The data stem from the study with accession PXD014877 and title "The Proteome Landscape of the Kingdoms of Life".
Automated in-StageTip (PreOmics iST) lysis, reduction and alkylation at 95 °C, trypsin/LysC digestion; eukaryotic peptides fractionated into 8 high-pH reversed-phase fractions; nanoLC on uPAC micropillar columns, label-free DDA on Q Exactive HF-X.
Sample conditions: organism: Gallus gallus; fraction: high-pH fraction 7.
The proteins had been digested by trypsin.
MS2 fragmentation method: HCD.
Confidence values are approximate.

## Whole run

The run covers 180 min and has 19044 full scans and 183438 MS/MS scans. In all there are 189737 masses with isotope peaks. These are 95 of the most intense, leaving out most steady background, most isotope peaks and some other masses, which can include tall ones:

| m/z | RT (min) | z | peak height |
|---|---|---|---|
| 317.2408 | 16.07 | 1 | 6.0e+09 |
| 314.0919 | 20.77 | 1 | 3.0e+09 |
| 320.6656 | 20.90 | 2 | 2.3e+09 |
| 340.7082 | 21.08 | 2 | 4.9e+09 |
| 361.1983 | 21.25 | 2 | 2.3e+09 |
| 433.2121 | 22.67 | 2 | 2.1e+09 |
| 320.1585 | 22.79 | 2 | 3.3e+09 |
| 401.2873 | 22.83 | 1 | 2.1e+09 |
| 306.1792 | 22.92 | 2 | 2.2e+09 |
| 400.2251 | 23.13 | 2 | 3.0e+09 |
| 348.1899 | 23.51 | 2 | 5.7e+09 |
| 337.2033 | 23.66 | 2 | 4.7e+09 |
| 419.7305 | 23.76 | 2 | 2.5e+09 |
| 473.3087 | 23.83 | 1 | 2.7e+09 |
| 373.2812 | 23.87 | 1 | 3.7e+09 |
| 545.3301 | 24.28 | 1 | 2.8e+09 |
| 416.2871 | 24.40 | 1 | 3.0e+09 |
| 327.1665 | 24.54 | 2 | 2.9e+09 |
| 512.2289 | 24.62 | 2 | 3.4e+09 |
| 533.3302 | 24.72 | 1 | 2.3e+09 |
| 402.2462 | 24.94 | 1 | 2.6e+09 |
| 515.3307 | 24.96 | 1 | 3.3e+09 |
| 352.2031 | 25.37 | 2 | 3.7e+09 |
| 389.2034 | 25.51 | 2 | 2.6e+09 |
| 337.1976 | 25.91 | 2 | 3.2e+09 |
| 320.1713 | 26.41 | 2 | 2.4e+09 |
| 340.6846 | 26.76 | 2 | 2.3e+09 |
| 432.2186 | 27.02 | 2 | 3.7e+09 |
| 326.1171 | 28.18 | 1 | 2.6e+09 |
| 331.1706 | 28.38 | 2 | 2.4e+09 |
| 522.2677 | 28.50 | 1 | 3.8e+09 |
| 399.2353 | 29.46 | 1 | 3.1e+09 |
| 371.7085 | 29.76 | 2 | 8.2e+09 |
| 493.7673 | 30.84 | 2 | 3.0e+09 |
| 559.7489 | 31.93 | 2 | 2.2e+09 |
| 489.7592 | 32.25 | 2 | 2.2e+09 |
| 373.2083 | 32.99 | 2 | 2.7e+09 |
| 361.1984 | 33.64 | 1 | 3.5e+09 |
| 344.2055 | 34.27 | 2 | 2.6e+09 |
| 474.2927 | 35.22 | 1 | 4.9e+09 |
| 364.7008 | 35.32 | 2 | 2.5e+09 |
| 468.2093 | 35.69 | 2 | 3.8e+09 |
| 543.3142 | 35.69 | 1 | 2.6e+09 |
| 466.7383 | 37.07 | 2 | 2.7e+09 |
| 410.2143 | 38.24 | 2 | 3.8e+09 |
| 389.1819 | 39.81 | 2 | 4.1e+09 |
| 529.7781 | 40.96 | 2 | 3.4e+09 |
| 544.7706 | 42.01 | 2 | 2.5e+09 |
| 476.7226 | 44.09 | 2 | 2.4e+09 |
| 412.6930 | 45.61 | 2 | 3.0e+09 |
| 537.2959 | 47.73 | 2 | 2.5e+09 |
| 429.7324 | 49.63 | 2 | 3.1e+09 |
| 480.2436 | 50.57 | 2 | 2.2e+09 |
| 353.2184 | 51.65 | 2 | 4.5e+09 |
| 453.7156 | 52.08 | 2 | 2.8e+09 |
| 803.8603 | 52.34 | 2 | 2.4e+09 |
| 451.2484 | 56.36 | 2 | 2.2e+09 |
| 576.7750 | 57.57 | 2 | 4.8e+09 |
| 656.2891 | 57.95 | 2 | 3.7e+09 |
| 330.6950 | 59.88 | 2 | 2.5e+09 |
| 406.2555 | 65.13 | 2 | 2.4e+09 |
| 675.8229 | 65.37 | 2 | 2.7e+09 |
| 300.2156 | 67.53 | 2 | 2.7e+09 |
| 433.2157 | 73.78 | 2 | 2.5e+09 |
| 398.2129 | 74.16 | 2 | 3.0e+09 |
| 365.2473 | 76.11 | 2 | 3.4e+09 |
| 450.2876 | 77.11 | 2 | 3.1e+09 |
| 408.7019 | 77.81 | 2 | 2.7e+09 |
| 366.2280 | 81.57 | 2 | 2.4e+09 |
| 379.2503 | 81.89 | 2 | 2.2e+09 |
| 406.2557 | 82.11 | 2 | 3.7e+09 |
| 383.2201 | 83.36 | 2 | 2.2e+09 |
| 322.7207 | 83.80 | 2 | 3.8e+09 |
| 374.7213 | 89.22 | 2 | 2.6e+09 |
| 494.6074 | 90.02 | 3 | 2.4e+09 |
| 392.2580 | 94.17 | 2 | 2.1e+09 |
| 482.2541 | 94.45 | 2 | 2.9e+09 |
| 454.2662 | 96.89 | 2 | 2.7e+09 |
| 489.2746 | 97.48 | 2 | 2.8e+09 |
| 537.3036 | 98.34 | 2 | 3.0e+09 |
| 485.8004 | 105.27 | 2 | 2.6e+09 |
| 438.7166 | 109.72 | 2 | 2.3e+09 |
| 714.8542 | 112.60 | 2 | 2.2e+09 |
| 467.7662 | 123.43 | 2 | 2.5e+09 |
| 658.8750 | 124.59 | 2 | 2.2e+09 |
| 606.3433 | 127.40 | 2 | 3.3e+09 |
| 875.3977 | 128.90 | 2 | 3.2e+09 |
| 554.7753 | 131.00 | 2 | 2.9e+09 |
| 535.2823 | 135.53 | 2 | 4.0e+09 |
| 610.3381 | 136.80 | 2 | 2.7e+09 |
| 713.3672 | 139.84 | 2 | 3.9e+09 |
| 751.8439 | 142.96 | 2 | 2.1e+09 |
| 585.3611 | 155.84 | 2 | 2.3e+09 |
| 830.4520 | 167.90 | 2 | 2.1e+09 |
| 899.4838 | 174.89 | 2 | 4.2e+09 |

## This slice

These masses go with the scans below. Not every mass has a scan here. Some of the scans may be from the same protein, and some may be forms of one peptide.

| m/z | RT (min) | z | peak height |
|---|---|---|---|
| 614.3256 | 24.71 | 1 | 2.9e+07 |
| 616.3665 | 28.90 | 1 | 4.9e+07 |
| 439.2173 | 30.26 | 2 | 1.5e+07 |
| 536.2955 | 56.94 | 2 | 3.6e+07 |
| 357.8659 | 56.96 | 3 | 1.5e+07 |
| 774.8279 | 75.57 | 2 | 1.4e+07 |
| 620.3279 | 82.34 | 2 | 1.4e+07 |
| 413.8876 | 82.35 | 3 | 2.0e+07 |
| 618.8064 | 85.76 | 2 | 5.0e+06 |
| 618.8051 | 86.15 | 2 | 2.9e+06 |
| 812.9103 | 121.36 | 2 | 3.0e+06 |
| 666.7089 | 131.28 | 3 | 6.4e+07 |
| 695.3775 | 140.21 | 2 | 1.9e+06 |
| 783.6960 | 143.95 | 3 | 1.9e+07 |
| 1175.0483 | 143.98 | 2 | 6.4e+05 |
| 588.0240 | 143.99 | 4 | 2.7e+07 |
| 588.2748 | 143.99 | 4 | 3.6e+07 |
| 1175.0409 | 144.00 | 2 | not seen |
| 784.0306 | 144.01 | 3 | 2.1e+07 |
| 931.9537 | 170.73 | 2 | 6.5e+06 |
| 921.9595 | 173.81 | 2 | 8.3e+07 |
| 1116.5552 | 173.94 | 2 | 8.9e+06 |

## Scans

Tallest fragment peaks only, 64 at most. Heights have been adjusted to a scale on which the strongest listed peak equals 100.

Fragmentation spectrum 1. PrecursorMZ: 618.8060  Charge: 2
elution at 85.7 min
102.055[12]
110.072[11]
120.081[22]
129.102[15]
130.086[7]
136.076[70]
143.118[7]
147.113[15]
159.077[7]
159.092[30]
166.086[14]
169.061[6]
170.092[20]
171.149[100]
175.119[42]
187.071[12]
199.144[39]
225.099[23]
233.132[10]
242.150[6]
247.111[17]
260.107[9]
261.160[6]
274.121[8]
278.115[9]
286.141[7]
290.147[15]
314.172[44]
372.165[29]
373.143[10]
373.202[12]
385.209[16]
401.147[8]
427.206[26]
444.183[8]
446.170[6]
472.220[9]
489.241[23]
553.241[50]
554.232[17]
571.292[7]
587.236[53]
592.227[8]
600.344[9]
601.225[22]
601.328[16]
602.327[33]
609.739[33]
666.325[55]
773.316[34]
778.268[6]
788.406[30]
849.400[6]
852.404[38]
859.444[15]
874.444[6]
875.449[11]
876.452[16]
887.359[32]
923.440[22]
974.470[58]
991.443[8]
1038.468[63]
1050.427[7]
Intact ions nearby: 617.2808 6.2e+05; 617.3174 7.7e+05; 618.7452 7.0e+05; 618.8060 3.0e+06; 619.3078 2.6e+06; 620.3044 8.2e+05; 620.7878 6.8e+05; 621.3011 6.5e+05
Peptide: VVDAWISM(+15.99)GSR
Confidence: 0.99
Next best: none in contention
Ions assigned: imm W = 159.092, a2+ = 171.149, y1+ = 175.119, b2+ = 199.144, VDA internal = 286.141, b3+ = 314.172, b4+ = 385.209, VDAW internal = 472.220, y5-CH4SO+ = 489.241, y5+ = 553.241, b5+ = 571.292, y6-CH4SO+ = 602.327, y6+ = 666.325, y7-CH4SO+ = 788.406, y7+ = 852.404, y8-CH4SO+ = 859.444, y8+ = 923.440, y9-CH4SO+ = 974.470, y9+ = 1038.468

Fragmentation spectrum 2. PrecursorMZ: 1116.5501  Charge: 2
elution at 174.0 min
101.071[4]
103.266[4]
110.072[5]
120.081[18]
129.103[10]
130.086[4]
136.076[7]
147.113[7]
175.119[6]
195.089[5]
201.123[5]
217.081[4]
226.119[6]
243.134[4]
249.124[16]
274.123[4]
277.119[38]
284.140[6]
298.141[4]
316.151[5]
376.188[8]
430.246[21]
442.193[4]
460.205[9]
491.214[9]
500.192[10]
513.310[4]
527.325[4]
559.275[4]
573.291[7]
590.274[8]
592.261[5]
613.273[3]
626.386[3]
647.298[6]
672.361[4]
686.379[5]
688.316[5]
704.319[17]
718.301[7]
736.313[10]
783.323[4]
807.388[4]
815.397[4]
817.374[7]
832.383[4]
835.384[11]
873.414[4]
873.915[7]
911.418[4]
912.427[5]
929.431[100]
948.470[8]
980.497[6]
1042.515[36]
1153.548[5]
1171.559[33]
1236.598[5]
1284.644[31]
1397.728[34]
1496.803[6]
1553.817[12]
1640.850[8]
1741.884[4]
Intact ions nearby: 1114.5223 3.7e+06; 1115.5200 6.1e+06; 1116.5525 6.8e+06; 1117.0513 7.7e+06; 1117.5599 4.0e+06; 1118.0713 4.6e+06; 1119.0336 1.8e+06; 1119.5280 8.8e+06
Peptide: FEVDTSGVLLELPQGGC(+57.02)PWK
Confidence: 0.99
Next best: none in contention
Ions assigned: imm Q = 101.071, imm F = 120.081, y1-H2O+ = 129.103, y1-NH3+ = 130.086, y1+ = 147.113, DT internal = 217.081, PQ internal = 226.119, LE internal = 243.134, a2+ = 249.124, b2+ = 277.119, PW internal = 284.140, VDT-H2O internal = 298.141, VDT internal = 316.151, b3+ = 376.188, y3+ = 430.246, b4+ = 491.214, PQGGC(+57.02) internal = 500.192, y4+ = 590.274, b5+ = 592.261, y5+ = 647.298, y6+ = 704.319, b7-H2O+ = 718.301, b7+ = 736.313, a8+ = 807.388, b8-H2O+ = 817.374, y7+ = 832.383, b8+ = 835.384, y8+ = 929.431, b9+ = 948.470, y9+ = 1042.515, y10-H2O+ = 1153.548, y10+ = 1171.559, y11+ = 1284.644, y12+ = 1397.728, y13+ = 1496.803, y14+ = 1553.817, y15+ = 1640.850, y16+ = 1741.884

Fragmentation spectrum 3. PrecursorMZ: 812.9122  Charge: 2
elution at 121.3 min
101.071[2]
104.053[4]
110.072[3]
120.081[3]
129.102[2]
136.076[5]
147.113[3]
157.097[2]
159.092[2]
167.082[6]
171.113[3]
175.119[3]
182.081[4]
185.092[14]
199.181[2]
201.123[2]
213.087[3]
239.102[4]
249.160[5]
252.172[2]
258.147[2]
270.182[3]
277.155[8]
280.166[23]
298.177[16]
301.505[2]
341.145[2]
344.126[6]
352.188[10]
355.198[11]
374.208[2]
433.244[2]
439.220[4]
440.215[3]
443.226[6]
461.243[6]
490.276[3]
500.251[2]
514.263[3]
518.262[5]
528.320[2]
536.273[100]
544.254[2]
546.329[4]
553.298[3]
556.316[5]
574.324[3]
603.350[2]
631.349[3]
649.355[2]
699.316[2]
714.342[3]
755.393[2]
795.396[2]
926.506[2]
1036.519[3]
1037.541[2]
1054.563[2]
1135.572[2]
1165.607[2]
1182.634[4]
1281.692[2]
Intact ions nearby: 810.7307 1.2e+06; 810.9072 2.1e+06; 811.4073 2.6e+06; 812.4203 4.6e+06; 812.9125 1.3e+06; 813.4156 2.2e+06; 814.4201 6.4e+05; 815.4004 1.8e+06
Peptide: DPMVQQIWIHTEK
Confidence: 0.99
Next best: none in contention
Ions assigned: imm Q = 101.071, imm M = 104.053, imm H = 110.072, y1-H2O+ = 129.102, y1+ = 147.113, imm W = 159.092, a2+ = 185.092, b2+ = 213.087, y2-H2O+ = 258.147, b3+ = 344.126, y4+ = 514.263, b6+ = 699.316, y12++ = 755.393, y7+ = 926.506, y8-NH3+ = 1037.541, y8+ = 1054.563, y9-NH3+ = 1165.607, y9+ = 1182.634, y10+ = 1281.692

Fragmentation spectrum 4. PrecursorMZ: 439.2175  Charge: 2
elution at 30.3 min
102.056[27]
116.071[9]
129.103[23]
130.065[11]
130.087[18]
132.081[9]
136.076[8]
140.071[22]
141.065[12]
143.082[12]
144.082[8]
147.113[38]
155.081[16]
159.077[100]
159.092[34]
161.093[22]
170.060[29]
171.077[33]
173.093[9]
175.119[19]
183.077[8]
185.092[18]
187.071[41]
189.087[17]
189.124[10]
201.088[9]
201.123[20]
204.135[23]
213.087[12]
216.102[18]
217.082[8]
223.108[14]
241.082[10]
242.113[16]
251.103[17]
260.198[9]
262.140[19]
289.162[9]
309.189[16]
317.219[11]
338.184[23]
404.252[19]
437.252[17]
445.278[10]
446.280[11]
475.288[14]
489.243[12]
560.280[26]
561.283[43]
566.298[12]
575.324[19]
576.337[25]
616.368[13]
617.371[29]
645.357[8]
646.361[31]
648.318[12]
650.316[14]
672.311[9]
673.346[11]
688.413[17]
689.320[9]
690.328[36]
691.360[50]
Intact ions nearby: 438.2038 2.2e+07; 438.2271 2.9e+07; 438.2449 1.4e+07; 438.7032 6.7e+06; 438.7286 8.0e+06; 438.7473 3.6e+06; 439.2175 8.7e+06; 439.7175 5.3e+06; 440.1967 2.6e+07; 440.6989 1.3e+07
Peptide: DADTASLGK
Confidence: 0.99
Next best: none in contention
Ions assigned: y1-H2O+ = 129.103, y1-NH3+ = 130.087, y1+ = 147.113, a2+ = 159.077, b2+ = 187.071, y2+ = 204.135, y3+ = 317.219, y4+ = 404.252, y5+ = 475.288, y6+ = 576.337, y7-H2O+ = 673.346, y7+ = 691.360

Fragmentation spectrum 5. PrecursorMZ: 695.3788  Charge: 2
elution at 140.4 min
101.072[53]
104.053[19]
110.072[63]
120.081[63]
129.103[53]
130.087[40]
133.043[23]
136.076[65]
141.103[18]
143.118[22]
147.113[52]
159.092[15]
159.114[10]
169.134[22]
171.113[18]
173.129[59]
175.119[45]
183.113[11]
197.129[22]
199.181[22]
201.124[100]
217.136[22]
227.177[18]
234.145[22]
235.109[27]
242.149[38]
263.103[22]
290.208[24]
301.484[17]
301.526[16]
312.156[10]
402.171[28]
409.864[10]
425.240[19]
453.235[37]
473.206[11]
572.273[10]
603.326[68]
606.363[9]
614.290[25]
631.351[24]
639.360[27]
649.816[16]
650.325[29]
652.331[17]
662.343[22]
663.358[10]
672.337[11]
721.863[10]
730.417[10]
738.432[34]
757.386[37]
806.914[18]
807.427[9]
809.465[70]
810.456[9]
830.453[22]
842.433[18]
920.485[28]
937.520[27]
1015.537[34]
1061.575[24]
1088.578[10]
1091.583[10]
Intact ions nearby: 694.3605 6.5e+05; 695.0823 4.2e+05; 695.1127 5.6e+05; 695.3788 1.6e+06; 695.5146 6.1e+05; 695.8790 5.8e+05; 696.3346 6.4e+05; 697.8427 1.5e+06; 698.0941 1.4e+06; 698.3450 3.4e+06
Peptide: (-17.03)-QDILQAVNHLQK
Confidence: 0.90
Next best: none in contention
Ions assigned: imm Q = 101.072, imm H = 110.072, y1-H2O+ = 129.103, y1-NH3+ = 130.087, y1+ = 147.113, a3+ = 312.156, a4+ = 425.240, b4+ = 453.235, y11-NH3++ = 631.351, y5+ = 639.360, b6+ = 652.331, y6+ = 738.432, y7+ = 809.465, y8+ = 937.520

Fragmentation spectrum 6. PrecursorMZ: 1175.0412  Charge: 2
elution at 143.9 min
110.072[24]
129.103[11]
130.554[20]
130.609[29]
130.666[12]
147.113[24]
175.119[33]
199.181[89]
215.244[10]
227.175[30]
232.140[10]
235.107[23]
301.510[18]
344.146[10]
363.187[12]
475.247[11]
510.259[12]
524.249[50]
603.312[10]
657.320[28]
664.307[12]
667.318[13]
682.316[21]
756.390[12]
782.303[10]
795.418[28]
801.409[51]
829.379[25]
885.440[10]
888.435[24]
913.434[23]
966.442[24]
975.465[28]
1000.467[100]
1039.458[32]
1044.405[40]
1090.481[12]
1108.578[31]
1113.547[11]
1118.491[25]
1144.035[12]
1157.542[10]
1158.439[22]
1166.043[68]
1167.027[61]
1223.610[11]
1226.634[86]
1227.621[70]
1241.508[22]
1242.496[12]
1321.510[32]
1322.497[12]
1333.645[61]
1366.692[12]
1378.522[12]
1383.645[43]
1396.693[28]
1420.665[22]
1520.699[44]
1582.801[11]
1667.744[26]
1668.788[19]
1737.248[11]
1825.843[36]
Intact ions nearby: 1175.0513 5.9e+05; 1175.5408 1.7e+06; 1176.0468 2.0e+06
Peptide: IGTHDGTFHC(+57.02)DEALAC(+57.02)YLLR
Confidence: 0.99
Next best: none in contention
Ions assigned: imm H = 110.072, y1+ = 175.119, b5+ = 524.249, y10-H2O++ = 603.312, b7-H2O+ = 664.307, b7+ = 682.316, y6+ = 795.418, b8+ = 829.379, y15++ = 913.434, b9+ = 966.442, y17++ = 1039.458, y9+ = 1108.578, y19++ = 1118.491, p-H2O++ = 1166.043, y10+ = 1223.610, b11+ = 1241.508, y11+ = 1383.645, y12+ = 1520.699, y13+ = 1667.744, y15+ = 1825.843

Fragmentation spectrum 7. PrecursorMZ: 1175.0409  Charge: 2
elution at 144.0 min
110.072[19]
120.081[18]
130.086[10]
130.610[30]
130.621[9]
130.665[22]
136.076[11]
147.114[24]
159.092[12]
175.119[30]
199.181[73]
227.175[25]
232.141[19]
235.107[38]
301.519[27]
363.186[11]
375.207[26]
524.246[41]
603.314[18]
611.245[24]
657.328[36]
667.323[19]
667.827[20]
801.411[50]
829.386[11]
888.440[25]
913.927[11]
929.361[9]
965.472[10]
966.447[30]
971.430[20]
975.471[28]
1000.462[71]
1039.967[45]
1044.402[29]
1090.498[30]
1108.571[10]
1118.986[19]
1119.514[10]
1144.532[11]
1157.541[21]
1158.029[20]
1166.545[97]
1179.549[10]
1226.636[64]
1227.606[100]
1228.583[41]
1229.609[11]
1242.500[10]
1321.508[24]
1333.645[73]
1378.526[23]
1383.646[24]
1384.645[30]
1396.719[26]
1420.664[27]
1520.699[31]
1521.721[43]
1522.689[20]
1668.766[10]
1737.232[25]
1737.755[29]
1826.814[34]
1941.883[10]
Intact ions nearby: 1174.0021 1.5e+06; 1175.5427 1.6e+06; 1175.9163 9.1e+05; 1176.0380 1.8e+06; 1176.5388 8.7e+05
Same precursor as scan 6 and at about the same time. Shared peaks include scan 6's b5+, b8+, b9+, y1+, y9+, y11+ and y12+.
Peptide: IGTHDGTFHC(+57.02)DEALAC(+57.02)YLLR
Confidence: 0.90
Next best: none in contention
Ions assigned: imm H = 110.072, imm F = 120.081, imm Y = 136.076, y1+ = 175.119, b5+ = 524.246, b8+ = 829.386, b9+ = 966.447, y9+ = 1108.571, y11+ = 1383.646, y11+ isotope = 1384.645, y12+ = 1520.699

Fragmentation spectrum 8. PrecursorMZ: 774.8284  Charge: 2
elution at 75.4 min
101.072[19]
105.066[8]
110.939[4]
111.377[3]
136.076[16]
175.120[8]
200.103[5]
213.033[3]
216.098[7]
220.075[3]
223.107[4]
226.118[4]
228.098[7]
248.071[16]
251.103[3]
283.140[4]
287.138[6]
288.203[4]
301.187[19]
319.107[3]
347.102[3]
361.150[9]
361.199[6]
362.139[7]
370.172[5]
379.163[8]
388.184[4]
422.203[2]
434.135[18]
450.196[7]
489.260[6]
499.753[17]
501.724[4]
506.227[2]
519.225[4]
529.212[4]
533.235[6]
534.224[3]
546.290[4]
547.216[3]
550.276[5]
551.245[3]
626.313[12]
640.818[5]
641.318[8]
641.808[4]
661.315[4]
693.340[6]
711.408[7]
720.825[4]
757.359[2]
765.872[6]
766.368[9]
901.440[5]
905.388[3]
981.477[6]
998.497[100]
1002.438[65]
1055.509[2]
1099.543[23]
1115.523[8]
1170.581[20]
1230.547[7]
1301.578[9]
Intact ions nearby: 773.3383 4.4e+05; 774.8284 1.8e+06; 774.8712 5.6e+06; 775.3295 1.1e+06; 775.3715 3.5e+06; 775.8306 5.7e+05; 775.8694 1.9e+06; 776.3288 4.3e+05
Peptide: SC(+57.02)ADLPEDDEELR
Confidence: 0.99
Next best: none in contention
Ions assigned: y1+ = 175.120, a2+ = 220.075, b2+ = 248.071, y2+ = 288.203, b3+ = 319.107, C(+57.02)AD internal = 347.102, b4+ = 434.135, y8++ = 501.724, a5+ = 519.225, b5-H2O+ = 529.212, y4+ = 546.290, b5+ = 547.216, y5+ = 661.315, y7+ = 905.388, y8+ = 1002.438, y9+ = 1115.523, y10+ = 1230.547, y11+ = 1301.578
Likely also present: YSQATPQFHQWR (2+, m/z 774.87): b2+ = 251.103, y2+ = 361.199, b3+ = 379.163, b4+ = 450.196, y3+ = 489.260, b5+ = 551.245, y4+ = 626.313, y6+ = 901.440, y7+ = 998.497, y8+ = 1099.543, y9+ = 1170.581

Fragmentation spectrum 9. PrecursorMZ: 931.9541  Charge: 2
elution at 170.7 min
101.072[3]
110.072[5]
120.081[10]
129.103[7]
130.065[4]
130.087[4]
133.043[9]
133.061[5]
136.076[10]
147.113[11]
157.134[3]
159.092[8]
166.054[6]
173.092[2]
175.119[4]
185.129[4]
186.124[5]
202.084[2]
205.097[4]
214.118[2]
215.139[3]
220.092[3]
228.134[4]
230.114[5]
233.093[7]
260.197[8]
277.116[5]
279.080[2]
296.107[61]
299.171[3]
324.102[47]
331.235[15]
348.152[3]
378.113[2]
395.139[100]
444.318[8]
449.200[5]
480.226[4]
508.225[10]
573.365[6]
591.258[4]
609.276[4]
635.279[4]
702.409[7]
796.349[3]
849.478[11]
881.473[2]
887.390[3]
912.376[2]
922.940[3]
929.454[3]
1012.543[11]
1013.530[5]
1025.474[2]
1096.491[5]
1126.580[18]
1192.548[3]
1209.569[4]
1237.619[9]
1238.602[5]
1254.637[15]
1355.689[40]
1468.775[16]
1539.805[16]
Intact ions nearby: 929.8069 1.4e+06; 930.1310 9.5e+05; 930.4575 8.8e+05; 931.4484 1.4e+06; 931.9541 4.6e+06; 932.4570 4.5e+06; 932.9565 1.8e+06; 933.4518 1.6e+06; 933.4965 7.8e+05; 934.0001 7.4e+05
Peptide: C(+57.02)YALTQNYFEEIALK
Confidence: 0.99
Next best: none in contention
Ions assigned: imm Q = 101.072, imm F = 120.081, y1-H2O+ = 129.103, y1-NH3+ = 130.087, a1+ = 133.043, imm Y = 136.076, y1+ = 147.113, AL-CO internal = 157.134, AL internal = 185.129, LT internal = 215.139, TQ internal = 230.114, y2+ = 260.197, a2+ = 296.107, b2+ = 324.102, y3+ = 331.235, b3+ = 395.139, y4+ = 444.318, a4+ = 480.226, b4+ = 508.225, y5+ = 573.365, b5-H2O+ = 591.258, b5+ = 609.276, y6+ = 702.409, y7+ = 849.478, p-H2O++ = 922.940, y8+ = 1012.543, y9+ = 1126.580, y10-NH3+ = 1237.619, y10+ = 1254.637, y11+ = 1355.689, y12+ = 1468.775, y13+ = 1539.805

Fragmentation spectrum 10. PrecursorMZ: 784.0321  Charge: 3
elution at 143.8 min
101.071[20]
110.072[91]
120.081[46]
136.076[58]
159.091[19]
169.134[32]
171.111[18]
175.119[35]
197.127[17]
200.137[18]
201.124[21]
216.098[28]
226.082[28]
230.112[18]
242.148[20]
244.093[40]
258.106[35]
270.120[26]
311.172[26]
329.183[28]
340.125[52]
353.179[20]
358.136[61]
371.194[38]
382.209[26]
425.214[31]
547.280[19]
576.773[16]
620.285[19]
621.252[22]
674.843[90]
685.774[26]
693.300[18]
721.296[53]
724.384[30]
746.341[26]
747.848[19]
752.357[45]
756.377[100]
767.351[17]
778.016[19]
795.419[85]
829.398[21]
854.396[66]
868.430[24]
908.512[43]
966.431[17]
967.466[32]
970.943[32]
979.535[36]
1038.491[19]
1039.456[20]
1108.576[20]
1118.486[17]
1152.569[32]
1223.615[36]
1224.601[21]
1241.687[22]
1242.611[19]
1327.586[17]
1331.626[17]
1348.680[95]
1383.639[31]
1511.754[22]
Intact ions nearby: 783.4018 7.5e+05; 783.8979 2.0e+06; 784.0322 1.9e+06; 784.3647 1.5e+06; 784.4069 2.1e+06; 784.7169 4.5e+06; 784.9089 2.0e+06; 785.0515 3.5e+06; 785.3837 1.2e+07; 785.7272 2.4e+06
Peptide: IGTHDGTFHC(+57.02)DEALAC(+57.02)YLLR via the M+1 peak
Confidence: 0.99
Next best: none in contention
Ions assigned: imm H = 110.072, imm F = 120.081, imm Y = 136.076, b2+ = 171.111, y1+ = 175.119, b11++ = 621.252, b12++ = 685.774, b13++ = 721.296, y5+ = 724.384, p-NH3+++ = 778.016, y6+ = 795.419, b8+ = 829.398, y7+ = 908.512, b9+ = 966.431, y16++ = 970.943, y8+ = 979.535, y17++ = 1039.456, y9+ = 1108.576, y19++ = 1118.486, y10+ = 1223.615, y11+ = 1383.639

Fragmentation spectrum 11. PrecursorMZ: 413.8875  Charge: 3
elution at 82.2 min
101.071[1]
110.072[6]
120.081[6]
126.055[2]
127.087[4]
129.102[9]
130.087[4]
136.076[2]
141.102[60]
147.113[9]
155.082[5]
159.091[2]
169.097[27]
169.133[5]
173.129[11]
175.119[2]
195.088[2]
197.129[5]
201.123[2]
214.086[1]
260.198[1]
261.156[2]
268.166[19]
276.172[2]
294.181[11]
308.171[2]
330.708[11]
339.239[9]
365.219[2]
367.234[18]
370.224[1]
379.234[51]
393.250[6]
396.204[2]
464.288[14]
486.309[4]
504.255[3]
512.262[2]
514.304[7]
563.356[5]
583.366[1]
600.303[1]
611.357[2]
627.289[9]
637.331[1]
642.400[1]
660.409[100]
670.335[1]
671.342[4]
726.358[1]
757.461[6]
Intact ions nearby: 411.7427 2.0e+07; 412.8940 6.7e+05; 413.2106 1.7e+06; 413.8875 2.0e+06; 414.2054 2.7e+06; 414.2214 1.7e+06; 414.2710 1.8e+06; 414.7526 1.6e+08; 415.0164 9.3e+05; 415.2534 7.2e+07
Peptide: GHLIESVGWNK
Confidence: 0.80
Next best: none of these, probability 0.20
Ions assigned: imm H = 110.072, y1-H2O+ = 129.102, y1-NH3+ = 130.087, y1+ = 147.113, imm W = 159.091, b2+ = 195.088, y2+ = 261.156, b3+ = 308.171, y4+ = 504.255, b6+ = 637.331

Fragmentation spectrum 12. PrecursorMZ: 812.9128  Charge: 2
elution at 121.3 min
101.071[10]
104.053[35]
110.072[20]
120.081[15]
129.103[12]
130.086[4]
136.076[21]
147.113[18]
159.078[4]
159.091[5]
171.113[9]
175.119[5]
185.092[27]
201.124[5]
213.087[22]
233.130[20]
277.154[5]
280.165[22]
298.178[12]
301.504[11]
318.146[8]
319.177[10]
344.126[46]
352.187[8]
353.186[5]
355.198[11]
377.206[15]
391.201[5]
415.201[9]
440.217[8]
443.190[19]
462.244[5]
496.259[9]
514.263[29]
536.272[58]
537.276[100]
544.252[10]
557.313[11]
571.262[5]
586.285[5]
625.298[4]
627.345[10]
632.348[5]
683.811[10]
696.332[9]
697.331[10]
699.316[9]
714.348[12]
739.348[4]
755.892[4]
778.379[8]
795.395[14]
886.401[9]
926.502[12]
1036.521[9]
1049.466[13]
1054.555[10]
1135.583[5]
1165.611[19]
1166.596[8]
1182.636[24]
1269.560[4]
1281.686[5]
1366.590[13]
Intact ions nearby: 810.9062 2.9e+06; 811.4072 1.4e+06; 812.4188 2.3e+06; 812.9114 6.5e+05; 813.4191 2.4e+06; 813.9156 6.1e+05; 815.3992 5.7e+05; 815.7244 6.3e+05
Same precursor as scan 3 and at about the same time. The peaks in common include that scan's b3+, b6+, y1+, y4+, y7+, y8+, y9+ and y10+.
Peptide: DPMVQQIWIHTEK
Confidence: 0.99
Next best: none in contention
Ions assigned: imm Q = 101.071, imm M = 104.053, imm H = 110.072, y1-H2O+ = 129.103, y1-NH3+ = 130.086, y1+ = 147.113, imm W = 159.091, a2+ = 185.092, b2+ = 213.087, b3+ = 344.126, y3+ = 377.206, a4+ = 415.201, b4+ = 443.190, y4-H2O+ = 496.259, y4+ = 514.263, b5+ = 571.262, y5+ = 627.345, y10-H2O++ = 632.348, b6+ = 699.316, y7+ = 926.502, y8+ = 1054.555, y9-NH3+ = 1165.611, y9+ = 1182.636, y10+ = 1281.686

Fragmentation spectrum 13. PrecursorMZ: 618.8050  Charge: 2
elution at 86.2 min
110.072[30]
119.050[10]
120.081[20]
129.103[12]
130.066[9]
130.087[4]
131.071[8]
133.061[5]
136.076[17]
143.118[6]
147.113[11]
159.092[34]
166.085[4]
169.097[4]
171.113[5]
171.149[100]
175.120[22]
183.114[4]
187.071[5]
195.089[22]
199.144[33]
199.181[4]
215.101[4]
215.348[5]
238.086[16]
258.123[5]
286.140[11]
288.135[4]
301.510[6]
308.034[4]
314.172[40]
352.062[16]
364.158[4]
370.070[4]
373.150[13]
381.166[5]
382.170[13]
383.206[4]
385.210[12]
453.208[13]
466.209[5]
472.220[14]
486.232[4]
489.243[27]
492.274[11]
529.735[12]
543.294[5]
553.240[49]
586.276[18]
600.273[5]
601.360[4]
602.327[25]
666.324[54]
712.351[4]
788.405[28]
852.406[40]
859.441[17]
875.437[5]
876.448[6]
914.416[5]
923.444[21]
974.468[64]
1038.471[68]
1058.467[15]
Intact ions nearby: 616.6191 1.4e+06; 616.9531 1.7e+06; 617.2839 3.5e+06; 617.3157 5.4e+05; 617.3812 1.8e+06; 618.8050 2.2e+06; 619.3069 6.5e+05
Same precursor as scan 1. The peaks in common include scan 1's b3+, b4+, y1+, y5+, y6+, y7+, y8+ and y9+.
Peptide: VVDAWISM(+15.99)GSR
Confidence: 0.99
Next best: none in contention
Ions assigned: imm W = 159.092, a2+ = 171.149, y1+ = 175.120, DA internal = 187.071, b2+ = 199.144, AW internal = 258.123, VDA internal = 286.140, b3+ = 314.172, DAW internal = 373.150, b4+ = 385.210, y4+ = 466.209, VDAW internal = 472.220, y5-CH4SO+ = 489.243, y5+ = 553.240, y6-CH4SO+ = 602.327, y6+ = 666.324, y7-CH4SO+ = 788.405, y7+ = 852.406, y8-CH4SO+ = 859.441, y8+ = 923.444, y9-CH4SO+ = 974.468, y9+ = 1038.471

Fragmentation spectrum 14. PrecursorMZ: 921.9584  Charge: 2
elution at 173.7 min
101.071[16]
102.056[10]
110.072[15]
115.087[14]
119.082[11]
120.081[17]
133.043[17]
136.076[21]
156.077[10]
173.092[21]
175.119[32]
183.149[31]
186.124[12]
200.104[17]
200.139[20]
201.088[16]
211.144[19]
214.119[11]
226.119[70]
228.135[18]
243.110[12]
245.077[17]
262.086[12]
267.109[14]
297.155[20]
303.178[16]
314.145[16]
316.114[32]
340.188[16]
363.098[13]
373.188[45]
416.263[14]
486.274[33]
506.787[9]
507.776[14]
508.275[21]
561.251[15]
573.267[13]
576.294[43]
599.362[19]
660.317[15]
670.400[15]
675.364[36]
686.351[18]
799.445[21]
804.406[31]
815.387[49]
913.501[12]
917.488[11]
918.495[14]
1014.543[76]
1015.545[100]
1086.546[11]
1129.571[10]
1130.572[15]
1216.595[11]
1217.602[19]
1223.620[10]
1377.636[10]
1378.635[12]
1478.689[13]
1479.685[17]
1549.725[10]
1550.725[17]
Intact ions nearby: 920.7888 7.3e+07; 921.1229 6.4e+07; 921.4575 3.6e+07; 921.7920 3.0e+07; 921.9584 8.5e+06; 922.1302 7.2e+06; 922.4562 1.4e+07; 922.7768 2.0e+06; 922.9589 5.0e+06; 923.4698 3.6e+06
Peptide: DEALSQLTGIPGC(+57.02)VFVH
Confidence: 0.35
Next best: none of these, probability 0.65
Ions assigned: imm Q = 101.071, imm E = 102.056, imm H = 110.072, imm F = 120.081, imm C(cam) = 133.043, y1+ = 156.077, b2+ = 245.077, b3+ = 316.114, y7+ = 815.387, y10+ = 1086.546

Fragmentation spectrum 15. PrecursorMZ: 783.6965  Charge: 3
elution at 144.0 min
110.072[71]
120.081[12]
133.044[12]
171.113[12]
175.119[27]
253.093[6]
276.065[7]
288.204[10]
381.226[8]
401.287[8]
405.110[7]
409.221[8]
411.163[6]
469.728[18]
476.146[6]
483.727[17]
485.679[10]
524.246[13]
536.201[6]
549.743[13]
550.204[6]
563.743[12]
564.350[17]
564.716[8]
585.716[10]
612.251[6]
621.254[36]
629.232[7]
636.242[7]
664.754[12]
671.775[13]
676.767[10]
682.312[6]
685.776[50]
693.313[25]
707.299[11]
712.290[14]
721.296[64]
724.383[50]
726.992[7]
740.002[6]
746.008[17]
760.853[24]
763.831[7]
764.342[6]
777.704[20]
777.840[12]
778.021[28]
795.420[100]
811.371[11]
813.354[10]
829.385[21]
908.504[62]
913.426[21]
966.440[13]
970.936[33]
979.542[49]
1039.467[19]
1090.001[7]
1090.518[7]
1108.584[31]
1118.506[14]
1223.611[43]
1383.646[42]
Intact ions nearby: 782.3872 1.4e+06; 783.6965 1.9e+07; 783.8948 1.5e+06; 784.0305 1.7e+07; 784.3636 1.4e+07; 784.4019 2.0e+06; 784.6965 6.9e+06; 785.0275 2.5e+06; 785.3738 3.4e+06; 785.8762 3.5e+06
Same neutral mass as scan 6, in a different charge state and at about the same time. The peaks in common include that scan's y1+, y6+, y9+, y10+, y11+, y15++, y17++ and y19++.
Peptide: IGTHDGTFHC(+57.02)DEALAC(+57.02)YLLR
Confidence: 0.99
Next best: none in contention
Ions assigned: imm H = 110.072, imm F = 120.081, imm C(cam) = 133.044, b2+ = 171.113, y1+ = 175.119, HD internal = 253.093, C(+57.02)D internal = 276.065, y2+ = 288.204, a4+ = 381.226, y3+ = 401.287, C(+57.02)DE internal = 405.110, b4+ = 409.221, GTHD internal = 411.163, C(+57.02)DEA internal = 476.146, b9++ = 483.727, b5+ = 524.246, b10++ = 563.743, y4+ = 564.350, b11-H2O++ = 612.251, b11++ = 621.254, b12-H2O++ = 676.767, b7+ = 682.312, b12++ = 685.776, y17+++ = 693.313, b13-H2O++ = 712.290, b13++ = 721.296, y5+ = 724.383, y18+++ = 726.992, y19+++ = 746.008, y12++ = 760.853, b14++ = 777.840, p-NH3+++ = 778.021, y6+ = 795.420, b8-H2O+ = 811.371, b15++ = 813.354, b8+ = 829.385, y7+ = 908.504, y15++ = 913.426, b9+ = 966.440, y16++ = 970.936, y8+ = 979.542, y17++ = 1039.467, y18++ = 1090.001, y9+ = 1108.584, y19++ = 1118.506, y10+ = 1223.611, y11+ = 1383.646

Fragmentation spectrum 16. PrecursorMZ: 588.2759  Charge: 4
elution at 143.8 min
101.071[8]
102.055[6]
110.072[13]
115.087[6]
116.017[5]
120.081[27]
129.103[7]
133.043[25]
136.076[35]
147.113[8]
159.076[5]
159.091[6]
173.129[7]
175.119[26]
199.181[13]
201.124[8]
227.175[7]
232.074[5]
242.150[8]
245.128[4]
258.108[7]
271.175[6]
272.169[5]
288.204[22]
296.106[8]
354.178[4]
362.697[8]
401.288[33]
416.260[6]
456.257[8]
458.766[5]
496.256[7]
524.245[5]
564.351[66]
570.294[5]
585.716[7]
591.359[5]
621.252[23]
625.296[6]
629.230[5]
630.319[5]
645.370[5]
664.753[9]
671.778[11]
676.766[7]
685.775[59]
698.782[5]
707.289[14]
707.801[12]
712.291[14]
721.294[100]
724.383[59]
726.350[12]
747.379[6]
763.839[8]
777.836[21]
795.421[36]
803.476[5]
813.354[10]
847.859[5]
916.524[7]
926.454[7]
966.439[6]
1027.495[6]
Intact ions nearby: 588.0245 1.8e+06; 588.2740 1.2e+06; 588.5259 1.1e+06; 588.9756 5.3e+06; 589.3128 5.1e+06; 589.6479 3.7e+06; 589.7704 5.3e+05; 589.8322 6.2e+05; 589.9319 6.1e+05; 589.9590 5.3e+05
Peptide: IGTHDGTFHC(+57.02)DEALAC(+57.02)YLLR via the M+1 peak
Confidence: 0.99
Next best: none in contention
Ions assigned: imm E = 102.055, imm H = 110.072, imm F = 120.081, imm C(cam) = 133.043, imm Y = 136.076, GT internal = 159.076, y1+ = 175.119, LL-CO internal = 199.181, LL internal = 227.175, AC(+57.02) internal = 232.074, y2-NH3+ = 271.175, y2+ = 288.204, y5-NH3++ = 354.178, y5++ = 362.697, y3+ = 401.288, b5+ = 524.245, y4+ = 564.351, b11++ = 621.252, b12-H2O++ = 676.766, b12++ = 685.775, b13-H2O++ = 712.291, b13++ = 721.294, y5+ = 724.383, b14++ = 777.836, y6+ = 795.421, b15++ = 813.354, b9+ = 966.439

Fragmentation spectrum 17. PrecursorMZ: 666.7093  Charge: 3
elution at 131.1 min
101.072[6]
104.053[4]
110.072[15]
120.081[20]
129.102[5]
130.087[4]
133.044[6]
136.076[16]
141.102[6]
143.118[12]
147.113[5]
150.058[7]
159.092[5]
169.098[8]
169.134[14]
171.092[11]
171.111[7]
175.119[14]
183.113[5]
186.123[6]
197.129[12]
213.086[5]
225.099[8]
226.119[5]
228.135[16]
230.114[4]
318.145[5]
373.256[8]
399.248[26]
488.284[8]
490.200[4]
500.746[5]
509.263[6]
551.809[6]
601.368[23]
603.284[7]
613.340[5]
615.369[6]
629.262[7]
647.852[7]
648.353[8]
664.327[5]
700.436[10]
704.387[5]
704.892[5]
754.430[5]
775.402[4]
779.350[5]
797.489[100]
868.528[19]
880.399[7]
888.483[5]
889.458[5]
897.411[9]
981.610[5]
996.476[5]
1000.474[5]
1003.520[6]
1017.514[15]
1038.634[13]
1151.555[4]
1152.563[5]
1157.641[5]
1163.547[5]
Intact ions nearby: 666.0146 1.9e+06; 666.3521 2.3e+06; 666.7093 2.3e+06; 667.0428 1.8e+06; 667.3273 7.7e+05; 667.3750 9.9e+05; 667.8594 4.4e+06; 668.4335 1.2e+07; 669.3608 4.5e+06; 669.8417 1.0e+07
Peptide: LNYAK(+57.02)NQAGLAPVIDVVR
Confidence: 0.65
Next best: none of these, probability 0.35
Ions assigned: imm Q = 101.072, imm Y = 136.076, AP-CO internal = 141.102, AP internal = 169.098, PV-CO internal = 169.134, y1+ = 175.119, PV internal = 197.129, b2+ = 228.135, y3+ = 373.256, y7++ = 399.248, y4+ = 488.284, b9-NH3++ = 500.746, b9++ = 509.263, y5+ = 601.368, y6+ = 700.436, y7+ = 797.489, y8+ = 868.528, b7+ = 889.458, y9+ = 981.610, b9+ = 1017.514, y10+ = 1038.634

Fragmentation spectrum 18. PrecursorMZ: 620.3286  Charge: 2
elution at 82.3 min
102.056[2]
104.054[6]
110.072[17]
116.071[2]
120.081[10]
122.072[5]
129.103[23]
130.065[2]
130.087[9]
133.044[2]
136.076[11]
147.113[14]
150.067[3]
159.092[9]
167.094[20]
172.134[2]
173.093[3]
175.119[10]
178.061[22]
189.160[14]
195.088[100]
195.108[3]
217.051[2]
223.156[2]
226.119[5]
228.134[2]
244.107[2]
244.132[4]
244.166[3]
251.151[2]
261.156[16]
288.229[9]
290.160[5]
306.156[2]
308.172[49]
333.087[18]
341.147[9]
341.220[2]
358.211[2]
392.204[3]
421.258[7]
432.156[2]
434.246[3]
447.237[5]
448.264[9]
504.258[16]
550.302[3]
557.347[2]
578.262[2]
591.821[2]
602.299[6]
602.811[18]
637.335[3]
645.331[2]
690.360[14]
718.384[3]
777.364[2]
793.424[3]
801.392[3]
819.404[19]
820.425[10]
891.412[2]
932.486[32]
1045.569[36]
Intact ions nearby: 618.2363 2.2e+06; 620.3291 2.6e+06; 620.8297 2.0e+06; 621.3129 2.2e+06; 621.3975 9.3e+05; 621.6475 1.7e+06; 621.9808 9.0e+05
Peptide: GHLIESVGWNK
Confidence: 0.99
Next best: none in contention
Ions assigned: imm E = 102.056, imm H = 110.072, y1-H2O+ = 129.103, y1-NH3+ = 130.087, y1+ = 147.113, imm W = 159.092, a2+ = 167.094, b2+ = 195.088, HL-CO internal = 223.156, GW internal = 244.107, y2-NH3+ = 244.132, HL internal = 251.151, y2+ = 261.156, b3-H2O+ = 290.160, b3+ = 308.172, b4+ = 421.258, y3+ = 447.237, y4+ = 504.258, b5+ = 550.302, y10++ = 591.821, b6+ = 637.335, y6+ = 690.360, b7-H2O+ = 718.384, b8+ = 793.424, y7-H2O+ = 801.392, y7+ = 819.404, y8+ = 932.486, y9+ = 1045.569

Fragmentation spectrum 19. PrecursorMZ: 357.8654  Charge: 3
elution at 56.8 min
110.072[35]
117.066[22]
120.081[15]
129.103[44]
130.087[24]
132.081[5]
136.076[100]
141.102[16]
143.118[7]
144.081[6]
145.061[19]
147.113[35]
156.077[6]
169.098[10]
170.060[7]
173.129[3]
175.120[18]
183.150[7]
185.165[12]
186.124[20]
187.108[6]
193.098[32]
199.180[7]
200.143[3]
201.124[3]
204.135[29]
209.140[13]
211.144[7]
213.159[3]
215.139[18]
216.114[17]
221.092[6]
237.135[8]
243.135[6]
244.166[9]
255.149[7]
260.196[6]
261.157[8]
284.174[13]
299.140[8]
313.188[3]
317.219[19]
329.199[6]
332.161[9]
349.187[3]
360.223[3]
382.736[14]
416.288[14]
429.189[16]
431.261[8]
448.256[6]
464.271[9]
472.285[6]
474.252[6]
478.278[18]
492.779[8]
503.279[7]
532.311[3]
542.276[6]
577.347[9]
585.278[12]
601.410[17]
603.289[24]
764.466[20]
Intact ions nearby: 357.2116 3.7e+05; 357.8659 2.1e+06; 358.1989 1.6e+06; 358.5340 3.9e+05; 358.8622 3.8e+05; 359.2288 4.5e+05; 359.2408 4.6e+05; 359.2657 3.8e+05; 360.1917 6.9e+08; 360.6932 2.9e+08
Peptide: SGYYK(+57.02)VLGK
Confidence: 0.90
Next best: none in contention
Ions assigned: a2+ = 117.066, y1-H2O+ = 129.103, y1-NH3+ = 130.087, imm Y = 136.076, b2+ = 145.061, y1+ = 147.113, y2-H2O+ = 186.124, y2-NH3+ = 187.108, y2+ = 204.135, y3+ = 317.219, y6++ = 382.736, y4+ = 416.288, YK(+57.02)V internal = 448.256, y7++ = 464.271, y8++ = 492.779, y5+ = 601.410, y6+ = 764.466

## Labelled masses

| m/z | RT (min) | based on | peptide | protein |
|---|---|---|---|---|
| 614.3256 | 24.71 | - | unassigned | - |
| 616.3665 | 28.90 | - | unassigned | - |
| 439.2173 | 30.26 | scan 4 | DADTASLGK | VPS18 |
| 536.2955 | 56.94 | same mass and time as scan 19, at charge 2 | SGYYK(+57.02)VLGK | RPL27A |
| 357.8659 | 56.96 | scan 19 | SGYYK(+57.02)VLGK | RPL27A |
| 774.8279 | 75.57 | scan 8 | SC(+57.02)ADLPEDDEELR | VPS18 |
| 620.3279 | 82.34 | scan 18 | GHLIESVGWNK | VPS18 |
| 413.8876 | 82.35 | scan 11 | GHLIESVGWNK (uncertain) | VPS18, if the peptide is right |
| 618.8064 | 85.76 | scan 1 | VVDAWISM(+15.99)GSR | VPS18 |
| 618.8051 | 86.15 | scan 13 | VVDAWISM(+15.99)GSR | VPS18 |
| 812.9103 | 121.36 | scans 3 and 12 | DPMVQQIWIHTEK | VPS18 |
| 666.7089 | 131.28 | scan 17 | LNYAK(+57.02)NQAGLAPVIDVVR (uncertain) | RPL27A, if the peptide is right |
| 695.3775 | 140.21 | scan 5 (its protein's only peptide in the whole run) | (-17.03)-QDILQAVNHLQK | TMEM260 (rests on one peptide) |
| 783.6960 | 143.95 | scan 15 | IGTHDGTFHC(+57.02)DEALAC(+57.02)YLLR | C12orf10 |
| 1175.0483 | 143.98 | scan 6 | IGTHDGTFHC(+57.02)DEALAC(+57.02)YLLR | C12orf10 |
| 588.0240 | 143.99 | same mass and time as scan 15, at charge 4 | IGTHDGTFHC(+57.02)DEALAC(+57.02)YLLR | C12orf10 |
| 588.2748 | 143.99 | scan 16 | IGTHDGTFHC(+57.02)DEALAC(+57.02)YLLR via the M+1 peak | C12orf10 |
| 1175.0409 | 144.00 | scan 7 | IGTHDGTFHC(+57.02)DEALAC(+57.02)YLLR | C12orf10 |
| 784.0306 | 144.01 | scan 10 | IGTHDGTFHC(+57.02)DEALAC(+57.02)YLLR via the M+1 peak | C12orf10 |
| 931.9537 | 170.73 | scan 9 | C(+57.02)YALTQNYFEEIALK | VPS18 |
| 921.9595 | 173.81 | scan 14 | DEALSQLTGIPGC(+57.02)VFVH (only a guess) | C12orf10, if the peptide is right |
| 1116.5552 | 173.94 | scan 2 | FEVDTSGVLLELPQGGC(+57.02)PWK | C12orf10 |

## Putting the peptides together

- Scans 1, 3, 4, 8, 9, 12, 13 and 18: 6 peptides of Vacuolar protein sorting-associated protein 18 homolog (VPS18, A0A8V0ZV73). These scans cover residues 139-149, 372-384, 445-459, 610-620, 740-752 and 917-925 of its 974 residues. Scan 11 may belong here too.
- Scans 2, 6, 7, 10, 15 and 16: 2 peptides of MYG1 exonuclease (C12orf10, A0A8V0ZZL9). These scans cover residues 33-52 and 246-265 of its 368 residues. Scan 14 may belong here too.